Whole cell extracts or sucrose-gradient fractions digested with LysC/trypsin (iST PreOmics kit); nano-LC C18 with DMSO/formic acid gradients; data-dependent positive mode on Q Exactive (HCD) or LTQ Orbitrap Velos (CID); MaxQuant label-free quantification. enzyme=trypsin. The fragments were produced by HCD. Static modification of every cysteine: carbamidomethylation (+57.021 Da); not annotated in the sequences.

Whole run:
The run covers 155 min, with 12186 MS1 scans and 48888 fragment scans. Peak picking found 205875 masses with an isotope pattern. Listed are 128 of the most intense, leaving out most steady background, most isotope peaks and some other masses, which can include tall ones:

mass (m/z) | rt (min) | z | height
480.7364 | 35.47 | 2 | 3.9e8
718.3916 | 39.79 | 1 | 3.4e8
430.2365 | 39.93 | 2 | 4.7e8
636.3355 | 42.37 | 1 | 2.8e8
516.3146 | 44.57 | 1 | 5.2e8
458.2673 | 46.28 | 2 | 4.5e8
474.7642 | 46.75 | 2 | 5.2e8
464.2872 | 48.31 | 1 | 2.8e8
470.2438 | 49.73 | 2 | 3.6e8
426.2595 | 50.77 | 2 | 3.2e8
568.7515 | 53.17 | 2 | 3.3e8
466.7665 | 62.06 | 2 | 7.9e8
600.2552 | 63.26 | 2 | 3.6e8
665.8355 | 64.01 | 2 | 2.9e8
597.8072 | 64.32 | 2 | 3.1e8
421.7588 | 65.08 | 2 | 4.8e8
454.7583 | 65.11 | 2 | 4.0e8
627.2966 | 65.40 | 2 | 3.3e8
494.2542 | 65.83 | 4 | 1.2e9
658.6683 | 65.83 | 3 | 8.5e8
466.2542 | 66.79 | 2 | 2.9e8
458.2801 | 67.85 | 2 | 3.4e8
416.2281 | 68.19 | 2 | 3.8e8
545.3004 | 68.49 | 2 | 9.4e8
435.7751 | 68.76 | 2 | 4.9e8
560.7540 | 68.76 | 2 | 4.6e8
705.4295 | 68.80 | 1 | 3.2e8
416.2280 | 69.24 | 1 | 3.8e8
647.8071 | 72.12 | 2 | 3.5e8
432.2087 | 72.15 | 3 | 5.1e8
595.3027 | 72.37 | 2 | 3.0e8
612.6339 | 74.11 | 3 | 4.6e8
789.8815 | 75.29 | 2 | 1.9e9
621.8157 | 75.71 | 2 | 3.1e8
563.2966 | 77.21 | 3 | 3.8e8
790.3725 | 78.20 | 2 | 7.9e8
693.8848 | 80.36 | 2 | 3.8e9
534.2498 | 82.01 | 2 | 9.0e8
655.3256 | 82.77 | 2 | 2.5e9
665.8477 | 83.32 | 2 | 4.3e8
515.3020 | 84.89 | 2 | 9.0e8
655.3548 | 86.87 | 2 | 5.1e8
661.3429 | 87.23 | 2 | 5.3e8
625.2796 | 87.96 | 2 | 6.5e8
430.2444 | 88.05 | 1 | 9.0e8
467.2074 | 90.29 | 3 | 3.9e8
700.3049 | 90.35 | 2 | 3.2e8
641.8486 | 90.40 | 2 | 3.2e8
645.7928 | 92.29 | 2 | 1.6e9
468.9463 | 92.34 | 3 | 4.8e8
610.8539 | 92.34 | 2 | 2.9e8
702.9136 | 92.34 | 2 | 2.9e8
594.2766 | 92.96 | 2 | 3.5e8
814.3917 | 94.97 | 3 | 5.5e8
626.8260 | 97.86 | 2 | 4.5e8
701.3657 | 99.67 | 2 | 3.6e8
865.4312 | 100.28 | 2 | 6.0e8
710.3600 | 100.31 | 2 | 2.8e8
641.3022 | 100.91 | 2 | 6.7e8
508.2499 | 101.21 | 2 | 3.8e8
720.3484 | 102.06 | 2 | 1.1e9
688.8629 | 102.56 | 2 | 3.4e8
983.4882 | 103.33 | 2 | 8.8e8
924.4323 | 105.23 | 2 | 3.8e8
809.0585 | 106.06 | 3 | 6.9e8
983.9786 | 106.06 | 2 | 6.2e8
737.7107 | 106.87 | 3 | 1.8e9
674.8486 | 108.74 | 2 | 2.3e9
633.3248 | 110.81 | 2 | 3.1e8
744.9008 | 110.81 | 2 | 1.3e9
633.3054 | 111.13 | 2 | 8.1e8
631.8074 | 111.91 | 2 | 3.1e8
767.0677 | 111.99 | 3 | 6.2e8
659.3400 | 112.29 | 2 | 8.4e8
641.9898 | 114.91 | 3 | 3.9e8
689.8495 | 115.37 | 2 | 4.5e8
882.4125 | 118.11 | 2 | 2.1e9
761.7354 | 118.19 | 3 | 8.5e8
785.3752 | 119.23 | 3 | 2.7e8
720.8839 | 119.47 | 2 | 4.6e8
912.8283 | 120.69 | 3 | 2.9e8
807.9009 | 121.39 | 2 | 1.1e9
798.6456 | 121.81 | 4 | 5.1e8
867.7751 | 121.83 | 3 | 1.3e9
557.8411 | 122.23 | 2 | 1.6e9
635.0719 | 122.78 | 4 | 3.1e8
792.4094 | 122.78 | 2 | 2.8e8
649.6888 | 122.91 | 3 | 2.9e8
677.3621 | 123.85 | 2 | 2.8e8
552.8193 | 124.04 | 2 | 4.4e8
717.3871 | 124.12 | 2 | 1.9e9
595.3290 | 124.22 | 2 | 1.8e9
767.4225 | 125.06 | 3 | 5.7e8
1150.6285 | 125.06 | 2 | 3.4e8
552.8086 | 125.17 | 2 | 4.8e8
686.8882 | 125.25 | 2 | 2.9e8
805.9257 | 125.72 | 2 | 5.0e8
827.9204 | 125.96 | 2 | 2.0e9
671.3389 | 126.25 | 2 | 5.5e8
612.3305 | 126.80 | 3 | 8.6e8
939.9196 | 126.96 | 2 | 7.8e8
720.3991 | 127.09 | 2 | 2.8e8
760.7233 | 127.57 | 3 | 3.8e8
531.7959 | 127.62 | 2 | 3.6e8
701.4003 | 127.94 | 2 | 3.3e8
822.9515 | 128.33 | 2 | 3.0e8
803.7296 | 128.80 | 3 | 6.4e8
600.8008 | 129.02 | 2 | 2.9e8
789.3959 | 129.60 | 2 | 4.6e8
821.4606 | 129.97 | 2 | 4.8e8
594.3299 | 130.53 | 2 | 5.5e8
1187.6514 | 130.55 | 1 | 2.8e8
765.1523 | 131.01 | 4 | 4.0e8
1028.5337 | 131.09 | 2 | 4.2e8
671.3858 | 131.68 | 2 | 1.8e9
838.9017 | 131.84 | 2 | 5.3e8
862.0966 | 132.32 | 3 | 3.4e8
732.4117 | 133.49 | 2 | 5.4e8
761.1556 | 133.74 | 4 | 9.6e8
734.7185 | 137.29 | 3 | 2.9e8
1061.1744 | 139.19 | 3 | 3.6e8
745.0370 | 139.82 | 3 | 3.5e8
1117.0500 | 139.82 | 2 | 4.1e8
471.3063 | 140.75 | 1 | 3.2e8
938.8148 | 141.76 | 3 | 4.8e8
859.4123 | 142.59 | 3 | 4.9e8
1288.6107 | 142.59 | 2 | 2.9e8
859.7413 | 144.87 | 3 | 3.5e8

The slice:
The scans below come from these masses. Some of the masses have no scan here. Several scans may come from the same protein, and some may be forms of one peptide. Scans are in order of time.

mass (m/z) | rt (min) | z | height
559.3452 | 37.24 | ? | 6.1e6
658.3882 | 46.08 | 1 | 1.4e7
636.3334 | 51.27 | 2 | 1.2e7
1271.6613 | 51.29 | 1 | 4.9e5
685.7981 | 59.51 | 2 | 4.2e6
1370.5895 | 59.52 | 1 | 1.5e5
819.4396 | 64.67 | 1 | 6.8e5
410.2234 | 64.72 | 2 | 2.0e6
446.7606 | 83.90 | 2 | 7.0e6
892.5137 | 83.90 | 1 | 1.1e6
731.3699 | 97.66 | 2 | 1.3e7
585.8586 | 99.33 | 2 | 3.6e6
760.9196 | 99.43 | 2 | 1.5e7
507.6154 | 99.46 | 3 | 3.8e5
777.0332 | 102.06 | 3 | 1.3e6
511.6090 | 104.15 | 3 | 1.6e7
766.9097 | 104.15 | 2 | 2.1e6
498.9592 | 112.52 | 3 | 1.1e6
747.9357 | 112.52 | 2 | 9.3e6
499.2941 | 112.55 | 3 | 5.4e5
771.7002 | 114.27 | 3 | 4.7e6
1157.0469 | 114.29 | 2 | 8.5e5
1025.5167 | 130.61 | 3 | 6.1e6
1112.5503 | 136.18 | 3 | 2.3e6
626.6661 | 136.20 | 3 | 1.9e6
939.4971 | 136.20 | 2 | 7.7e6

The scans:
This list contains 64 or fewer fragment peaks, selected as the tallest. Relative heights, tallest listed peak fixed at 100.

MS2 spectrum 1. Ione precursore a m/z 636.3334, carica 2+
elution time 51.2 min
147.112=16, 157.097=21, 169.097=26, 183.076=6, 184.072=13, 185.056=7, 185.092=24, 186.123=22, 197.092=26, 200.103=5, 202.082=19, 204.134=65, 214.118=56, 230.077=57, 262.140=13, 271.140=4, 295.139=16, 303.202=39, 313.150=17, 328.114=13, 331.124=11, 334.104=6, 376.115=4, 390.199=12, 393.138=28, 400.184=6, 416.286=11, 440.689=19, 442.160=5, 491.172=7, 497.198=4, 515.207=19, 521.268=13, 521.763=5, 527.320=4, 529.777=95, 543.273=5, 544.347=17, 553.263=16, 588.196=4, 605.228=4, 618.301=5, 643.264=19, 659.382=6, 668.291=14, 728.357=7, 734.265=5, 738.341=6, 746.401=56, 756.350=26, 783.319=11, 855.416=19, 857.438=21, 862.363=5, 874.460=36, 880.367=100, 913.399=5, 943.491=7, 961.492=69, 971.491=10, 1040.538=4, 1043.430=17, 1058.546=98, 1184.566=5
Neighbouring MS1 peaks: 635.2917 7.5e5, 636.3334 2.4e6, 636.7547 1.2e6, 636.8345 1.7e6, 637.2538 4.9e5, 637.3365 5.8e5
Proposed peptide: VNPSQSDQIVGK
Confidence in the match: 99%
From: L-glutamate gamma-semialdehyde dehydrogenase (putA, Q6MNK1)
Matched peaks:
- y10, 1058.546
- y10^2, 529.777
- y9, 961.492
- y2, 204.134
- y7, 746.401
- b2, 214.118
- y3, 303.202
- y8, 874.460
- b2-17, 197.092
- int. PS, 185.092
- a2, 186.123
- int. VG, 157.097
- y8-17, 857.438
- int. PSQSDQ, 643.264
- int. PSQSD, 515.207
- int. PSQ, 313.150
- y5, 544.347
- y1, 147.112
- int. PSQ-18, 295.139
- y10-17^2, 521.268
- int. QSD, 331.124
- y4, 416.286
- y9-18, 943.491
- int. PSQS, 400.184
- y10-18, 1040.538
- y5-17, 527.320
Apparently also in the isolation window: NDYPDDYNEK (2+, m/z 636.75): b2 230.077, y3 390.199, b3 393.138, y4 553.263, y5 668.291, y6 783.319, y7 880.367, y8 1043.430

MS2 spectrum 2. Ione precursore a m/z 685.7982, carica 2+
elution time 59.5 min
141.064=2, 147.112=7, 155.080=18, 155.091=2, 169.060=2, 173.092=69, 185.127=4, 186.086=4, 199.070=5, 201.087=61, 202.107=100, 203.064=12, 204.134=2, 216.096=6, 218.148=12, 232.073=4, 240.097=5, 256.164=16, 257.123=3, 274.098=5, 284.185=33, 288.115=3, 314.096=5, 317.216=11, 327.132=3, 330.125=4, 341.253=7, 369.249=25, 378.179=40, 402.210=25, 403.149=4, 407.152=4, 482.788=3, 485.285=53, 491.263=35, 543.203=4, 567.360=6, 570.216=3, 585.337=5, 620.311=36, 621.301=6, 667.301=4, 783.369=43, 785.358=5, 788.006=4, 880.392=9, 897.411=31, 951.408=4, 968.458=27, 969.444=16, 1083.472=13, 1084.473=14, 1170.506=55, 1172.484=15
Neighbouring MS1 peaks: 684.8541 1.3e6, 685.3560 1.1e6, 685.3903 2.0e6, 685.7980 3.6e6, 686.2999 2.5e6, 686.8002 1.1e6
Proposed peptide: AESDANYELCAK
Confidence in the match: 99%
From: L-glutamate gamma-semialdehyde dehydrogenase (putA, Q6MNK1)
Matched peaks:
- a2, 173.092
- b2, 201.087
- y10, 1170.506
- y6, 783.369
- y3, 378.179
- y5, 620.311
- y4, 491.263
- y7, 897.411
- y8, 968.458
- y9 iso1, 1084.473
- y9, 1083.472
- y2, 218.148
- int. SD, 203.064
- y7-17, 880.392
- y1, 147.112
- y8-17, 951.408
- int. NYE, 407.152
- int. CA, 232.073
- int. AN, 186.086
- b4, 403.149
- b6-18, 570.216
- b3, 288.115

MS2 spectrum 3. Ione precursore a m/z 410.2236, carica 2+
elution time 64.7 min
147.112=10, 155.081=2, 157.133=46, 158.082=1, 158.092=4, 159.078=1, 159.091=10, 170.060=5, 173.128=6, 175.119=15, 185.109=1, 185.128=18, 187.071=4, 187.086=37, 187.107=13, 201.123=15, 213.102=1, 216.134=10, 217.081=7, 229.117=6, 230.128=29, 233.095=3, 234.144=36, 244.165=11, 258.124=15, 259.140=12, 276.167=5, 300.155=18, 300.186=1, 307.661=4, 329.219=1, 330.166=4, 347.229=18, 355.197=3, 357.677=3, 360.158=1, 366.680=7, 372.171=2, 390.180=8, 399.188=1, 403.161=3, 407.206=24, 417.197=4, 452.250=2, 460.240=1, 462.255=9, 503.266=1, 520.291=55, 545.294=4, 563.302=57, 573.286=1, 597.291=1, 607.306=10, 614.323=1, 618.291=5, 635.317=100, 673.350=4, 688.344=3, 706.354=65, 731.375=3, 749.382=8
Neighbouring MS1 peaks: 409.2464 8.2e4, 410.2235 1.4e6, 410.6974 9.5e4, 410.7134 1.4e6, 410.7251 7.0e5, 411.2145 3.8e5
Proposed peptide: LADIMTR
Confidence in the match: 99%
From: L-glutamate gamma-semialdehyde dehydrogenase (putA, Q6MNK1)
Matched peaks:
- y5, 635.317
- y6, 706.354
- y4, 520.291
- a2, 157.133
- y3, 407.206
- b3, 300.155
- b2, 185.128
- y1, 175.119
- int. DI-28, 201.123
- y2-17, 259.140
- y3-17, 390.180
- int. DI, 229.117
- y5-17, 618.291
- y2, 276.167
- y1-17, 158.092
- int. AD, 187.071
- int. MT, 233.095
- y6-18, 688.344
- y4-17, 503.266
- int. AD-28, 159.078
- int. DIM, 360.158
Apparently also in the isolation window: AWTDISK (2+, m/z 410.71): y1 147.112, y2 234.144, b2 258.124, y3 347.229, y4 462.255, y5 563.302, y6 749.382

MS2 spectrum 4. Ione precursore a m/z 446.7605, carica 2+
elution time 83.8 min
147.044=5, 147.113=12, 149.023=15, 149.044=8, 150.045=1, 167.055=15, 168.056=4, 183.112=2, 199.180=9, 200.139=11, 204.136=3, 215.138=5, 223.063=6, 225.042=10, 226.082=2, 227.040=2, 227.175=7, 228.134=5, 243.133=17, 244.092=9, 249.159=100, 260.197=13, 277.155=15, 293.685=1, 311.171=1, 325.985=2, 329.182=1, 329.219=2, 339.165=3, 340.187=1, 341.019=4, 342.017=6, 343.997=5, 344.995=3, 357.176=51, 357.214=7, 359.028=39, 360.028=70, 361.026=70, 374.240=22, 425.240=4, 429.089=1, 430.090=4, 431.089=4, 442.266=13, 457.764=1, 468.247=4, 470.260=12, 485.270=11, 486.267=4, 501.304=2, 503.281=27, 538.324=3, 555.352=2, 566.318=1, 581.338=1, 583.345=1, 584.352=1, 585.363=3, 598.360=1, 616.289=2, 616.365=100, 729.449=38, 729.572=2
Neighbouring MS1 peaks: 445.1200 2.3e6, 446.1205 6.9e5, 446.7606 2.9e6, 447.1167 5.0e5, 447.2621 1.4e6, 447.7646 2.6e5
Proposed peptide: YLLENIK
Confidence in the match: 99%
From: L-glutamate gamma-semialdehyde dehydrogenase (putA, Q6MNK1)
Matched peaks:
- a2, 249.159
- y5, 616.365
- int. LEN, 357.176
- y6, 729.449
- y4, 503.281
- y3, 374.240
- int. LE, 243.133
- b2, 277.155
- y2, 260.197
- int. LLEN, 470.260
- y1, 147.113
- int. NI-28, 200.139
- y4-18, 485.270
- int. EN, 244.092
- int. LL-28, 199.180
- int. LL, 227.175
- y3-17, 357.214
- int. NI, 228.134
- int. LE-28, 215.138
- int. LEN-18, 339.165
- int. EN-18, 226.082
- y5-18, 598.360

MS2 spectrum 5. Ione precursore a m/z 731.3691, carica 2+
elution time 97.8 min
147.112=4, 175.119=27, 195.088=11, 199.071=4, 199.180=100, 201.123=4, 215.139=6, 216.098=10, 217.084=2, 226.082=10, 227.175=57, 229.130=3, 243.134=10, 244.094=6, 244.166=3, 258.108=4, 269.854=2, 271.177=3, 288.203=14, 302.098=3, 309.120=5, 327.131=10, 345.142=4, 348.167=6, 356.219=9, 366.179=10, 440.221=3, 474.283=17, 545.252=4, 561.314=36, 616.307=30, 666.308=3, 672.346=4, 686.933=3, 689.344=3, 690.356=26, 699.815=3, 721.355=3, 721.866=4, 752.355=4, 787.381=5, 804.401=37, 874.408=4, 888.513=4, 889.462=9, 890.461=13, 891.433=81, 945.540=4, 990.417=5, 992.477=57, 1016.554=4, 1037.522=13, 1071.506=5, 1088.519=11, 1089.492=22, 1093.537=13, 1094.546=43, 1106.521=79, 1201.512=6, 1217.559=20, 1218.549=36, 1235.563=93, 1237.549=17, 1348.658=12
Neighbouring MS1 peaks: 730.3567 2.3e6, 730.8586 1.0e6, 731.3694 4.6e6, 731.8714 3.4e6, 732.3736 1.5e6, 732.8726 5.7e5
Proposed peptide: LLENTSNESWLR
Confidence in the match: 99%
From: L-glutamate gamma-semialdehyde dehydrogenase (putA, Q6MNK1)
Matched peaks:
- a2, 199.180
- y10, 1235.563
- y7, 891.433
- y9, 1106.521
- b2, 227.175
- y8, 992.477
- y6, 804.401
- y10-17, 1218.549
- y4, 561.314
- y1, 175.119
- y5, 690.356
- y9-17, 1089.492
- y10-18, 1217.559
- y3, 474.283
- y2, 288.203
- y11, 1348.658
- y9-18, 1088.519
- int. EN-18, 226.082
- int. LE, 243.134
- int. ENT-18, 327.131
- int. NT, 216.098
- b3, 356.219
- int. EN, 244.094
- int. LE-28, 215.139
- y6-17, 787.381
- y7-17, 874.408
- y9-17^2, 545.252
- int. ES-18, 199.071
- int. ENT, 345.142
- y5-18, 672.346
- y11-17^2, 666.308
- y2-17, 271.177
- int. ES, 217.084

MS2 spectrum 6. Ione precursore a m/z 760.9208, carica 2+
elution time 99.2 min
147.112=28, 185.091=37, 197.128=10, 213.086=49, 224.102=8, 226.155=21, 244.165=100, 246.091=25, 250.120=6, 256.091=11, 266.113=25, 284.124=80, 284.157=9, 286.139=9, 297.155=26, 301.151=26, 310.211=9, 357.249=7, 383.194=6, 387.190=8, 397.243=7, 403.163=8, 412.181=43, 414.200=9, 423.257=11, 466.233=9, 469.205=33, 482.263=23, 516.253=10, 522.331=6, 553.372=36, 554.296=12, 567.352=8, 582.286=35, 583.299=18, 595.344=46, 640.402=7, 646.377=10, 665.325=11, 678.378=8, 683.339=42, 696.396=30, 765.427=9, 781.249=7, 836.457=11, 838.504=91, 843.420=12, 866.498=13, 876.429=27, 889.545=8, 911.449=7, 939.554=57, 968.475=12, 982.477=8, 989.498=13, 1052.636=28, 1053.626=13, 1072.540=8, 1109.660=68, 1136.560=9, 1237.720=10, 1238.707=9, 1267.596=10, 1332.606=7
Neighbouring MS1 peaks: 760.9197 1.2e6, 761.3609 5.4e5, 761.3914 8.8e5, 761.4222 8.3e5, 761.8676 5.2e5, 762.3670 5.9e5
Proposed peptide: DPAQGLTPTSPVIPK
Confidence in the match: 99%
From: L-glutamate gamma-semialdehyde dehydrogenase (putA, Q6MNK1)
Matched peaks:
- y2, 244.165
- y8, 838.504
- b3, 284.124
- y11, 1109.660
- y9, 939.554
- b2, 213.086
- int. PTSPVI, 595.344
- b4, 412.181
- b7, 683.339
- a2, 185.091
- y5, 553.372
- b6, 582.286
- b5, 469.205
- y10, 1052.636
- y1, 147.112
- int. PAQ, 297.155
- b3-18, 266.113
- int. PTSPV, 482.263
- y2-18, 226.155
- b10, 968.475
- a6, 554.296
- b7-18, 665.325
- y13-17^2, 646.377
- int. PV, 197.128
- y12, 1237.720
- int. PVI, 310.211
- int. PTS, 286.139
- int. TPTS, 387.190
- y6, 640.402
- int. SPVI, 397.243
- y3, 357.249
- int. PTSP, 383.194

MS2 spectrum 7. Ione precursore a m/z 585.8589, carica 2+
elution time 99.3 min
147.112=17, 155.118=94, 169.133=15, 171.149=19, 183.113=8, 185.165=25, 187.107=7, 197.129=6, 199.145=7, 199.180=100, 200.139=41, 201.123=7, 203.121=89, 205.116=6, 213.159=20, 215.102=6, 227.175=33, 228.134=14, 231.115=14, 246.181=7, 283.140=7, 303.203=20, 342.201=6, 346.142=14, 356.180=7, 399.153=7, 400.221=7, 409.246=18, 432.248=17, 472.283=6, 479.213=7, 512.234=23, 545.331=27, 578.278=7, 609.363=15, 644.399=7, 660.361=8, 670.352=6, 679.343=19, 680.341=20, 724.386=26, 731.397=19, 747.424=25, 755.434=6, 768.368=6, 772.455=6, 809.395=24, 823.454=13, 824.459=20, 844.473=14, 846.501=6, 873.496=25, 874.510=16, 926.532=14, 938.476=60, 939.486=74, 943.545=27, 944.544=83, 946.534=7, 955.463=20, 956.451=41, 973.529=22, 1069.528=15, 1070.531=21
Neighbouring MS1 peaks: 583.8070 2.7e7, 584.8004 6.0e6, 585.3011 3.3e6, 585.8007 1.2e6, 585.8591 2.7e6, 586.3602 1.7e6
Proposed peptide: LIATQVLEVGK
Confidence in the match: 99%
From: L-glutamate gamma-semialdehyde dehydrogenase (putA, Q6MNK1)
Matched peaks:
- a2, 199.180
- y9, 944.544
- b2, 227.175
- y5, 545.331
- y8, 873.496
- y3, 303.203
- y4, 432.248
- y1, 147.112
- b6-17, 609.363
- y9-18, 926.532
- int. ATQV, 400.221
- y6, 644.399
- y2-17, 187.107
- int. VLE, 342.201
- y7-17, 755.434
- y7, 772.455

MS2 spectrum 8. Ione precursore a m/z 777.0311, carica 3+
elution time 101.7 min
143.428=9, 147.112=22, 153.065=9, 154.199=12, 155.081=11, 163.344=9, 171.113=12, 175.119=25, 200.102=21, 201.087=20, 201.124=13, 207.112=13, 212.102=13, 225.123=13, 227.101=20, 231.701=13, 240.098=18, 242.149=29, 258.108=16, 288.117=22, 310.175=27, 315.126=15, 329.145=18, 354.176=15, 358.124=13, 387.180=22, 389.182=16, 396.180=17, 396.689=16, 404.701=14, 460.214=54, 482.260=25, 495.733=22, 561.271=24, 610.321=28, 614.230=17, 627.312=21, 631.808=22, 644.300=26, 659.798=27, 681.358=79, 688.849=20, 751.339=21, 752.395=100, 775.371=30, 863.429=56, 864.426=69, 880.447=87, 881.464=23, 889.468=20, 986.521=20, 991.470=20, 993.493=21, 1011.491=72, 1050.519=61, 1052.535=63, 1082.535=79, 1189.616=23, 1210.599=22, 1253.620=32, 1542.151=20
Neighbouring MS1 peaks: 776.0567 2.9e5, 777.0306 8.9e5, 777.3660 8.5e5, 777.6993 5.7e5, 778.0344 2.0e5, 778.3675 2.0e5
Proposed peptide: IQM[Oxidation]ATTEQAEQAMQAAQTAYK
Confidence in the match: 99%
From: L-glutamate gamma-semialdehyde dehydrogenase (putA, Q6MNK1)
Matched peaks:
- y7, 752.395
- y8, 880.447
- y10, 1082.535
- y6, 681.358
- y9, 1011.491
- y8-17, 863.429
- b4, 460.214
- b2, 242.149
- y5, 610.321
- y2, 310.175
- b6-18, 644.300
- y4, 482.260
- b5, 561.271
- y1, 147.112
- y11, 1210.599
- int. QA, 200.102
- y9-18, 993.493
- int. AE, 201.087
- int. EQA, 329.145
- int. EQ-18, 240.098
- b3, 389.182
- int. EQ, 258.108
- b2-17, 225.123

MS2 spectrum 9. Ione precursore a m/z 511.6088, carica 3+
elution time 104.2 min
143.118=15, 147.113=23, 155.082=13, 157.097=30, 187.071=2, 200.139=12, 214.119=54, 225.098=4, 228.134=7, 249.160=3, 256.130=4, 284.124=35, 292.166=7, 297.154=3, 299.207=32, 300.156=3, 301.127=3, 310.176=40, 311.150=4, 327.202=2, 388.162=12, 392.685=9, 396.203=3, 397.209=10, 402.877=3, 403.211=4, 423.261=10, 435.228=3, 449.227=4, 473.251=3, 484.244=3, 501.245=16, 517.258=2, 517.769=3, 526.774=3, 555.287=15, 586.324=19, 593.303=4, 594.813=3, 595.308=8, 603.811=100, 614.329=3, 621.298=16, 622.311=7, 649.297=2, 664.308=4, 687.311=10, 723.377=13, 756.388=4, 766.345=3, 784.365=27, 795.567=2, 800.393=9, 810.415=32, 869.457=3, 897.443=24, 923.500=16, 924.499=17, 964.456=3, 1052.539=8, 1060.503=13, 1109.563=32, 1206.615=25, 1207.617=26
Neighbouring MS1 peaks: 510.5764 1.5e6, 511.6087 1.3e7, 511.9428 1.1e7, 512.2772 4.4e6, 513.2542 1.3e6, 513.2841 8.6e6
Proposed peptide: VGGLPGELSHYIYK
Confidence in the match: 99%
From: L-glutamate gamma-semialdehyde dehydrogenase (putA, Q6MNK1)
Matched peaks:
- y10^2, 603.811
- b3, 214.119
- y2, 310.176
- int. PGE, 284.124
- y9, 1109.563
- a4, 299.207
- y6, 810.415
- b2, 157.097
- y10 iso1, 1207.617
- y10, 1206.615
- y1, 147.113
- y4, 586.324
- y7 iso1, 924.499
- int. LSHY, 501.245
- y7, 923.500
- int. PGELSH, 621.298
- y9^2, 555.287
- y5, 723.377
- int. PG, 155.082
- int. SHY, 388.162
- int. LPGE, 397.209
- y3, 423.261
- y8, 1052.539
- int. GGL, 228.134
- y2-18, 292.166
- int. SH, 225.098
- int. GEL, 300.156
- y8-18^2, 517.769
- int. HY, 301.127
- y8^2, 526.774
- int. PGELS, 484.244
- int. GE, 187.071
- b4, 327.202

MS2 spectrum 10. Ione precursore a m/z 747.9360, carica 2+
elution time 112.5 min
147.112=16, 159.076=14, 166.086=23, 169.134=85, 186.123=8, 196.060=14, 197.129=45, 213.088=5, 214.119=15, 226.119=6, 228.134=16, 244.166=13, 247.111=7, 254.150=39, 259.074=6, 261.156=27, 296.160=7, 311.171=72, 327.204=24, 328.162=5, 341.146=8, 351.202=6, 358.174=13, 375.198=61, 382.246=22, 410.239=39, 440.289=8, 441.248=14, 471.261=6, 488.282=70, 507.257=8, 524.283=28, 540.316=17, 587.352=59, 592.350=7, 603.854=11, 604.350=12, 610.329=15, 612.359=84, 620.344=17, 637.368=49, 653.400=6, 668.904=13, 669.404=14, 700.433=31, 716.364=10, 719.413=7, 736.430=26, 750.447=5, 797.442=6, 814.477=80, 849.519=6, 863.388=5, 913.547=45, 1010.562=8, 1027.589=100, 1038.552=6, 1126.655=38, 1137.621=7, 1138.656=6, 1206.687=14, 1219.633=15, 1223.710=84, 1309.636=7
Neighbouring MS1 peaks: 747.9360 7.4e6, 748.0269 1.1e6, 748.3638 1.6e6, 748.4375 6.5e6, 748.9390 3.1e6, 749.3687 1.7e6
Proposed peptide: ASLPVNVNIVINNK
Confidence in the match: 99%
From: L-glutamate gamma-semialdehyde dehydrogenase (putA, Q6MNK1)
Matched peaks:
- y9, 1027.589
- int. PV-28, 169.134
- y11, 1223.710
- y11^2, 612.359
- y7, 814.477
- int. PVN, 311.171
- y4, 488.282
- y3, 375.198
- y5, 587.352
- int. PVNVNI, 637.368
- int. PV, 197.129
- y8, 913.547
- b3-18, 254.150
- int. PVNV, 410.239
- y10, 1126.655
- y6, 700.433
- int. PVNVN, 524.283
- y2, 261.156
- int. VNI, 327.204
- int. NI, 228.134
- y1, 147.112
- int. VN, 214.119
- y11-17, 1206.687
- int. NVNI, 441.248
- b2, 159.076
- y12^2 iso1, 669.404
- a3, 244.166
- y12^2, 668.904
- y3-17, 358.174
- int. VN-28, 186.123
- int. NIVI, 440.289
- y9-17, 1010.562
- b4-18, 351.202
- y4-17, 471.261
- int. NVN, 328.162

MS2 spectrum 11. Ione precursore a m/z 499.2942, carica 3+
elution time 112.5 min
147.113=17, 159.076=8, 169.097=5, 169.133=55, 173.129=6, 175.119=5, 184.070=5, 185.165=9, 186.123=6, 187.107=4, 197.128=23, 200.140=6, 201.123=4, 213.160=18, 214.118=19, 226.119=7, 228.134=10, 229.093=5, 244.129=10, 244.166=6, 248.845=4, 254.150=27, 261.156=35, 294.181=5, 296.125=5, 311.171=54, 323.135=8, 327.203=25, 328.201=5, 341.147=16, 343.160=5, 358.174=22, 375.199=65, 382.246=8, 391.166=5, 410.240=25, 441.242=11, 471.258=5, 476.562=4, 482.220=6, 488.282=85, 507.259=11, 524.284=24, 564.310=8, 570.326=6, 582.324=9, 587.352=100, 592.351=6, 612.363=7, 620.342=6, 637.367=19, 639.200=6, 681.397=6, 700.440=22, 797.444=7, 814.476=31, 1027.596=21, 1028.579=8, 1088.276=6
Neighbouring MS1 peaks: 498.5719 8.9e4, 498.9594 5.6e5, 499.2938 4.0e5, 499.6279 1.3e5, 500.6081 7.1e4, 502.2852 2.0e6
Proposed peptide: ASLPVNVNIVINNK selected as M+1
Confidence in the match: 99%
From: L-glutamate gamma-semialdehyde dehydrogenase (putA, Q6MNK1)
Matched peaks:
- y5, 587.352
- y4, 488.282
- y3, 375.199
- int. PV-28, 169.133
- int. PVN, 311.171
- y2, 261.156
- y7, 814.476
- b3-18, 254.150
- int. PVNV, 410.240
- int. VNI, 327.203
- int. PVNVN, 524.284
- int. PV, 197.128
- y6, 700.440
- y3-17, 358.174
- y9, 1027.596
- int. PVNVNI, 637.367
- int. VN, 214.118
- int. IV, 213.160
- y1, 147.113
- int. NI, 228.134
- y2-17, 244.129
- b6, 582.324
- int. IV-28, 185.165
- b6-18, 564.310
- b2, 159.076
- y7-17, 797.444
- y11^2, 612.363
- int. NI-28, 200.140
- a3, 244.166
- b7, 681.397
- y5-17, 570.326
- int. VN-28, 186.123
- int. SL-28, 173.129
- y4-17, 471.258
- y5^2, 294.181
- int. NN, 229.093
- int. SL, 201.123

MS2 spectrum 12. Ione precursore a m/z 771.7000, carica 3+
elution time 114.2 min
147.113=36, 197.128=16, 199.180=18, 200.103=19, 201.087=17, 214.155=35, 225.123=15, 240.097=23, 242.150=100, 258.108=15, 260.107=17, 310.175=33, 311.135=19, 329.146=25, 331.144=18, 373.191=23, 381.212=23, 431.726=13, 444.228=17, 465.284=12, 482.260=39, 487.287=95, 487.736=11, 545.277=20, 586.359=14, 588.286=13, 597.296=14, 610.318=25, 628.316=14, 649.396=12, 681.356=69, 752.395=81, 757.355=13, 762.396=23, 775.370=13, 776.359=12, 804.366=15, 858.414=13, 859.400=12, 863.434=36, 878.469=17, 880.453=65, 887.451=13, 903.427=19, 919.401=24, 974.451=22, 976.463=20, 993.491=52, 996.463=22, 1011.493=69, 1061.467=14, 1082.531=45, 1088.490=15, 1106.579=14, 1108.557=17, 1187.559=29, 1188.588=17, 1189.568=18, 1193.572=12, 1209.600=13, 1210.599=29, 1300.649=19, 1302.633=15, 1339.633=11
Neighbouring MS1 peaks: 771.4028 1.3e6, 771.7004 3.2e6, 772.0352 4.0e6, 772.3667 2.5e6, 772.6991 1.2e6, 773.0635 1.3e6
Relative to scan 8, the neutral mass is about 15.99 Da lighter. Recurring here: scan 8's y4, y5, y6, y7, y8, y9, y10 and y11. Moved by the same mass: that scan's b3 to 373.191, b4 to 444.228, b5 to 545.277.
Proposed peptide: IQMATTEQAEQAMQAAQTAYK
Confidence in the match: 99%
From: L-glutamate gamma-semialdehyde dehydrogenase (putA, Q6MNK1)
Matched peaks:
- b2, 242.150
- y7, 752.395
- y9, 1011.493
- y6, 681.356
- y8, 880.453
- y9-18, 993.491
- y10, 1082.531
- y4, 482.260
- y8-17, 863.434
- y1, 147.113
- a2, 214.155
- y2, 310.175
- y11, 1210.599
- int. EQA, 329.146
- y5, 610.318
- b3, 373.191
- int. EQ-18, 240.097
- y3, 381.212
- b9, 974.451
- b5, 545.277
- int. EQA-18, 311.135
- b8, 903.427
- int. QA, 200.103
- int. QMA, 331.144
- b4, 444.228
- int. QM, 260.107
- int. AE, 201.087
- b2-17, 225.123
- int. EQ, 258.108
- b6-18, 628.316
- b7, 775.370
- b7-18, 757.355
- y8-18^2, 431.726
- y11-17, 1193.572
- y12, 1339.633

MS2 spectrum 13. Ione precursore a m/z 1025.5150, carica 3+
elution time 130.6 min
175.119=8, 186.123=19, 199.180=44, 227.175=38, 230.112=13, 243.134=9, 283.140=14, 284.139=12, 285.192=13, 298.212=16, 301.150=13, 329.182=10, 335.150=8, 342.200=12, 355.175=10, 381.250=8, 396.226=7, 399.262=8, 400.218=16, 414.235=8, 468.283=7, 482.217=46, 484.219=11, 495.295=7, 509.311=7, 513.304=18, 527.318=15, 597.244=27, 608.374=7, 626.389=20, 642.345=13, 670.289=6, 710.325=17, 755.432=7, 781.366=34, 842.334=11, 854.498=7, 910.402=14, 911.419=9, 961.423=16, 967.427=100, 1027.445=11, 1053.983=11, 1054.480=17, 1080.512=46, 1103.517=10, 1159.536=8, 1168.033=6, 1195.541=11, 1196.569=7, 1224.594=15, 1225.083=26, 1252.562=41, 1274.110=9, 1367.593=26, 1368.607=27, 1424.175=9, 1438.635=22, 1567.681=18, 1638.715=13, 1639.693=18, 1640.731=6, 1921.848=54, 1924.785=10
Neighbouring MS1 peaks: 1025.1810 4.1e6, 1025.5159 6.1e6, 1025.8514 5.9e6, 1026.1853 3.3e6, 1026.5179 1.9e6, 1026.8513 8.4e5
Proposed peptide: LIATQVLEVGKPWAEADGDIGEAIDFCR selected as M+1
Confidence in the match: 99%
From: L-glutamate gamma-semialdehyde dehydrogenase (putA, Q6MNK1)
Matched peaks:
- y8, 967.427
- y17, 1921.848
- y3, 482.217
- y9, 1080.512
- a2, 199.180
- y11, 1252.562
- b2, 227.175
- y6, 781.366
- y4, 597.244
- y12 iso1, 1368.607
- y12, 1367.593
- y13, 1438.635
- b6, 626.389
- int. GK, 186.123
- y14, 1567.681
- y19^2 iso1, 1054.480
- y5, 710.325
- int. ATQV, 400.218
- y17^2, 961.423
- b3, 298.212
- y22^2, 1224.594
- b5, 527.318
- y7, 910.402
- int. ATQ-18, 283.140
- int. VGK, 285.192
- y15, 1638.715
- int. ATQ, 301.150
- int. TQ, 230.112
- int. VLE, 342.200
- int. PW, 284.139
- y19^2, 1053.983
- y8^2, 484.219
- y10, 1195.541
- int. PWA, 355.175
- int. TQV, 329.182
- y20^2, 1103.517
- y26^2, 1424.175
- y23^2, 1274.110
- int. LE, 243.134
- b4-18, 381.250
- y21-17^2, 1159.536
- b4, 399.262
- int. IATQ, 414.235
- y1, 175.119
- y2, 335.150
- b5-18, 509.311
- b6-18, 608.374
- y21^2, 1168.033

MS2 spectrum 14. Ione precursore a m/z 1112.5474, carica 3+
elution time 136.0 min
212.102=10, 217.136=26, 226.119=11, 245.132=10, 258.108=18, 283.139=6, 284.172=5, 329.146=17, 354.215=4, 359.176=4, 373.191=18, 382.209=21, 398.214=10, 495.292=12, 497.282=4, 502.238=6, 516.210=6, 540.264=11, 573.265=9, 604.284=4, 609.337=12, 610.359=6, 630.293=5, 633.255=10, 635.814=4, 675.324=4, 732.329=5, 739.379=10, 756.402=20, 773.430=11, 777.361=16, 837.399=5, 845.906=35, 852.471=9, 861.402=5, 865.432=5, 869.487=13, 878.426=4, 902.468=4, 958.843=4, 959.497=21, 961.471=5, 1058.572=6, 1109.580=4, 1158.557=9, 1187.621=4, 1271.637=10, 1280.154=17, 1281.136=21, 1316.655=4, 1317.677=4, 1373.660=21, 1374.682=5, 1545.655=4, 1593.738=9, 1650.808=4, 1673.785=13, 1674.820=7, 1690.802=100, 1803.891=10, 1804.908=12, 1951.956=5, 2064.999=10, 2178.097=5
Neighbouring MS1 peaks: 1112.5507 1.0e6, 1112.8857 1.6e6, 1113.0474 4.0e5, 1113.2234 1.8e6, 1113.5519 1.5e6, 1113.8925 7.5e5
Proposed peptide: MIQEAGFPQGVINFLPGYGEEVGEYIVNHK
Confidence in the match: 99%
From: L-glutamate gamma-semialdehyde dehydrogenase (putA, Q6MNK1)
Matched peaks:
- y15, 1690.802
- y15^2, 845.906
- a2, 217.136
- int. PQGV, 382.209
- y12, 1373.660
- y8, 959.497
- y6-17, 756.402
- b3, 373.191
- int. QE, 258.108
- int. QEA, 329.146
- y23^2, 1280.154
- b7, 777.361
- y15-17, 1673.785
- int. PQGVI, 495.292
- int. PQGVIN, 609.337
- y16 iso1, 1804.908
- int. PQ, 226.119
- y6, 773.430
- y3, 398.214
- b12, 1271.637
- int. PGYGEE, 633.255
- b2, 245.132
- y16, 1803.891
- y18, 2064.999
- y14, 1593.738
- b11, 1158.557
- b5, 573.265
- b4, 502.238
- y5, 610.359
- y9, 1058.572
- int. PQG, 283.139
- y2, 284.172
- y15-17^2, 837.399
- b6, 630.293
- y19, 2178.097
- y11, 1316.655
- y7, 902.468
- y10, 1187.621
- y4, 497.282

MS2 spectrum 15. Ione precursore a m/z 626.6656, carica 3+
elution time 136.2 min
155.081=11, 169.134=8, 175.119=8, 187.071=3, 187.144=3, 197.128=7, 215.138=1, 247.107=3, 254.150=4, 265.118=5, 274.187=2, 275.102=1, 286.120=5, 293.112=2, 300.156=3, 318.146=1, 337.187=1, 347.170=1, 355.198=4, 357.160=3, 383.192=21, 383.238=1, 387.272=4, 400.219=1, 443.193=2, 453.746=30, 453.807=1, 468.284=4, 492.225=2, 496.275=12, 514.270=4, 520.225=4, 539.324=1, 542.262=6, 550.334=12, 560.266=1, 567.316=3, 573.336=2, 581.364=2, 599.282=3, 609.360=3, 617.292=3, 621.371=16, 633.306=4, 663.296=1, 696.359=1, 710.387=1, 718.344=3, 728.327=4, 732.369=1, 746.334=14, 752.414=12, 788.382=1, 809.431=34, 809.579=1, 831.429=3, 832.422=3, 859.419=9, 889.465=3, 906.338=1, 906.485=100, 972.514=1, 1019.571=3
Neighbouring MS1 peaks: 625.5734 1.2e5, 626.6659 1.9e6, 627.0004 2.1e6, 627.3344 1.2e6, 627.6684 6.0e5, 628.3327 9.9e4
Proposed peptide: EYAPVGELIPGMAYLVR
Confidence in the match: 99%
From: L-glutamate gamma-semialdehyde dehydrogenase (putA, Q6MNK1)
Matched peaks:
- y8, 906.485
- y7, 809.431
- y8^2, 453.746
- int. PVGE, 383.192
- y5, 621.371
- b7, 746.334
- y6, 752.414
- int. PVGEL, 496.275
- y4, 550.334
- int. PG, 155.081
- b8, 859.419
- int. PV-28, 169.134
- y1, 175.119
- int. PV, 197.128
- b5-18, 542.262
- int. PGM, 286.120
- a2, 265.118
- b7-18, 728.327
- int. PGMAY, 520.225
- y3, 387.272
- int. PGMAYL, 633.306
- int. PVG, 254.150
- b6-18, 599.282
- int. PGMA, 357.160
- int. PVGELI, 609.360
- a7, 718.344
- b6, 617.292
- y9, 1019.571
- int. GE, 187.071
- a8, 831.429
- int. GEL, 300.156
- y8-17, 889.465
- y2, 274.187
- b2, 293.112
- b4-18, 443.193
- b2-18, 275.102
- b5, 560.266

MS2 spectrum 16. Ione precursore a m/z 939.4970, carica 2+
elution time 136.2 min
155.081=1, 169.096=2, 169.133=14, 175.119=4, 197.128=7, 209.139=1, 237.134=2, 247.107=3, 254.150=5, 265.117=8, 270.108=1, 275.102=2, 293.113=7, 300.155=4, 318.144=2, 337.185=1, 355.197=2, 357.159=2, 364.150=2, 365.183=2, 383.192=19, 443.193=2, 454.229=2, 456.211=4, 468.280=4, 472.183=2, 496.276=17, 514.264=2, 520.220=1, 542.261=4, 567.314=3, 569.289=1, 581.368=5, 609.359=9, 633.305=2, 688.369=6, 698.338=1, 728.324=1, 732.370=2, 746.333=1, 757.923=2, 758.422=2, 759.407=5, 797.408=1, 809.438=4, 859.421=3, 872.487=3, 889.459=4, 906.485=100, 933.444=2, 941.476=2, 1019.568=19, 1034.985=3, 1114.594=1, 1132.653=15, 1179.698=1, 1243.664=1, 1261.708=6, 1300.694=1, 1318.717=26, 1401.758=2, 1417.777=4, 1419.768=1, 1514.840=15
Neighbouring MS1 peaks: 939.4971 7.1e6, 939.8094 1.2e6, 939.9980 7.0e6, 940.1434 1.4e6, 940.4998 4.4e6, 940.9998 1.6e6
The same neutral mass as scan 15, at another charge and at about the same time. Shared peaks include that scan's b2, b7, b8, y1, y7, y8 and y9.
Proposed peptide: EYAPVGELIPGMAYLVR
Confidence in the match: 99%
From: L-glutamate gamma-semialdehyde dehydrogenase (putA, Q6MNK1)
Matched peaks:
- y8, 906.485
- y12, 1318.717
- y9, 1019.568
- int. PVGE, 383.192
- int. PVGEL, 496.276
- y14, 1514.840
- y10, 1132.653
- int. PV-28, 169.133
- int. PVGELI, 609.359
- a2, 265.117
- b2, 293.113
- int. PV, 197.128
- int. PVG, 254.150
- int. GEL, 300.155
- y1, 175.119
- y8-17, 889.459
- y13, 1417.777
- y7, 809.438
- b5-18, 542.261
- b8, 859.421
- int. PGMAYL, 633.305
- b3, 364.150
- int. PGMA, 357.159
- b2-18, 275.102
- int. AP, 169.096
- b4-18, 443.193
- y14^2 iso1, 758.422
- y14^2, 757.923
- b7, 746.333
- int. PGMAY, 520.220
- b7-18, 728.324
- int. PG, 155.081

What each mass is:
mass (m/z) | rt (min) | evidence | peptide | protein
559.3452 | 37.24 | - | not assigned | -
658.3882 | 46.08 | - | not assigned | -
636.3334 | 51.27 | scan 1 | VNPSQSDQIVGK | putA
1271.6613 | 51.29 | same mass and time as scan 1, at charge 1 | VNPSQSDQIVGK | putA
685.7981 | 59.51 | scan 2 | AESDANYELCAK | putA
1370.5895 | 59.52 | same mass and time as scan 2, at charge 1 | AESDANYELCAK | putA
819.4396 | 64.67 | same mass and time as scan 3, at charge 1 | LADIMTR | putA
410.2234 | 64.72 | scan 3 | LADIMTR | putA
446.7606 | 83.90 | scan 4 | YLLENIK | putA
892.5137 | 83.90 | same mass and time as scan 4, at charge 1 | YLLENIK | putA
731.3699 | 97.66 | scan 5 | LLENTSNESWLR | putA
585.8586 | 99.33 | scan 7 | LIATQVLEVGK | putA
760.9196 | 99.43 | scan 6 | DPAQGLTPTSPVIPK | putA
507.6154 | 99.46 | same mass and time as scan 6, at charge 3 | DPAQGLTPTSPVIPK | putA
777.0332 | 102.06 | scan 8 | IQM[Oxidation]ATTEQAEQAMQAAQTAYK | putA
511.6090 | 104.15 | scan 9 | VGGLPGELSHYIYK | putA
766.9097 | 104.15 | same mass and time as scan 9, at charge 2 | VGGLPGELSHYIYK | putA
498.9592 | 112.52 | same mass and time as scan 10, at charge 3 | ASLPVNVNIVINNK | putA
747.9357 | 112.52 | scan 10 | ASLPVNVNIVINNK | putA
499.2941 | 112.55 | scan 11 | ASLPVNVNIVINNK selected as M+1 | putA
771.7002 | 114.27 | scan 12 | IQMATTEQAEQAMQAAQTAYK | putA
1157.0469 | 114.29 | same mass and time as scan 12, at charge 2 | IQMATTEQAEQAMQAAQTAYK | putA
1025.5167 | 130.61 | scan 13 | LIATQVLEVGKPWAEADGDIGEAIDFCR selected as M+1 | putA
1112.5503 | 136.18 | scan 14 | MIQEAGFPQGVINFLPGYGEEVGEYIVNHK | putA
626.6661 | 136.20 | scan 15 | EYAPVGELIPGMAYLVR | putA
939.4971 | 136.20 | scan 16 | EYAPVGELIPGMAYLVR | putA

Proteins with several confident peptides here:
- Scans 1, 2, 3, 4, 5, 6, 7, 8, 9, 10, 11, 12, 13, 14, 15 and 16: 13 peptides of L-glutamate gamma-semialdehyde dehydrogenase (putA, Q6MNK1). These scans cover residues 326-344, 400-416, 418-429, 444-458, 489-502, 513-545, 562-568, 573-600, 615-628 and 678-707 of its 982 residues.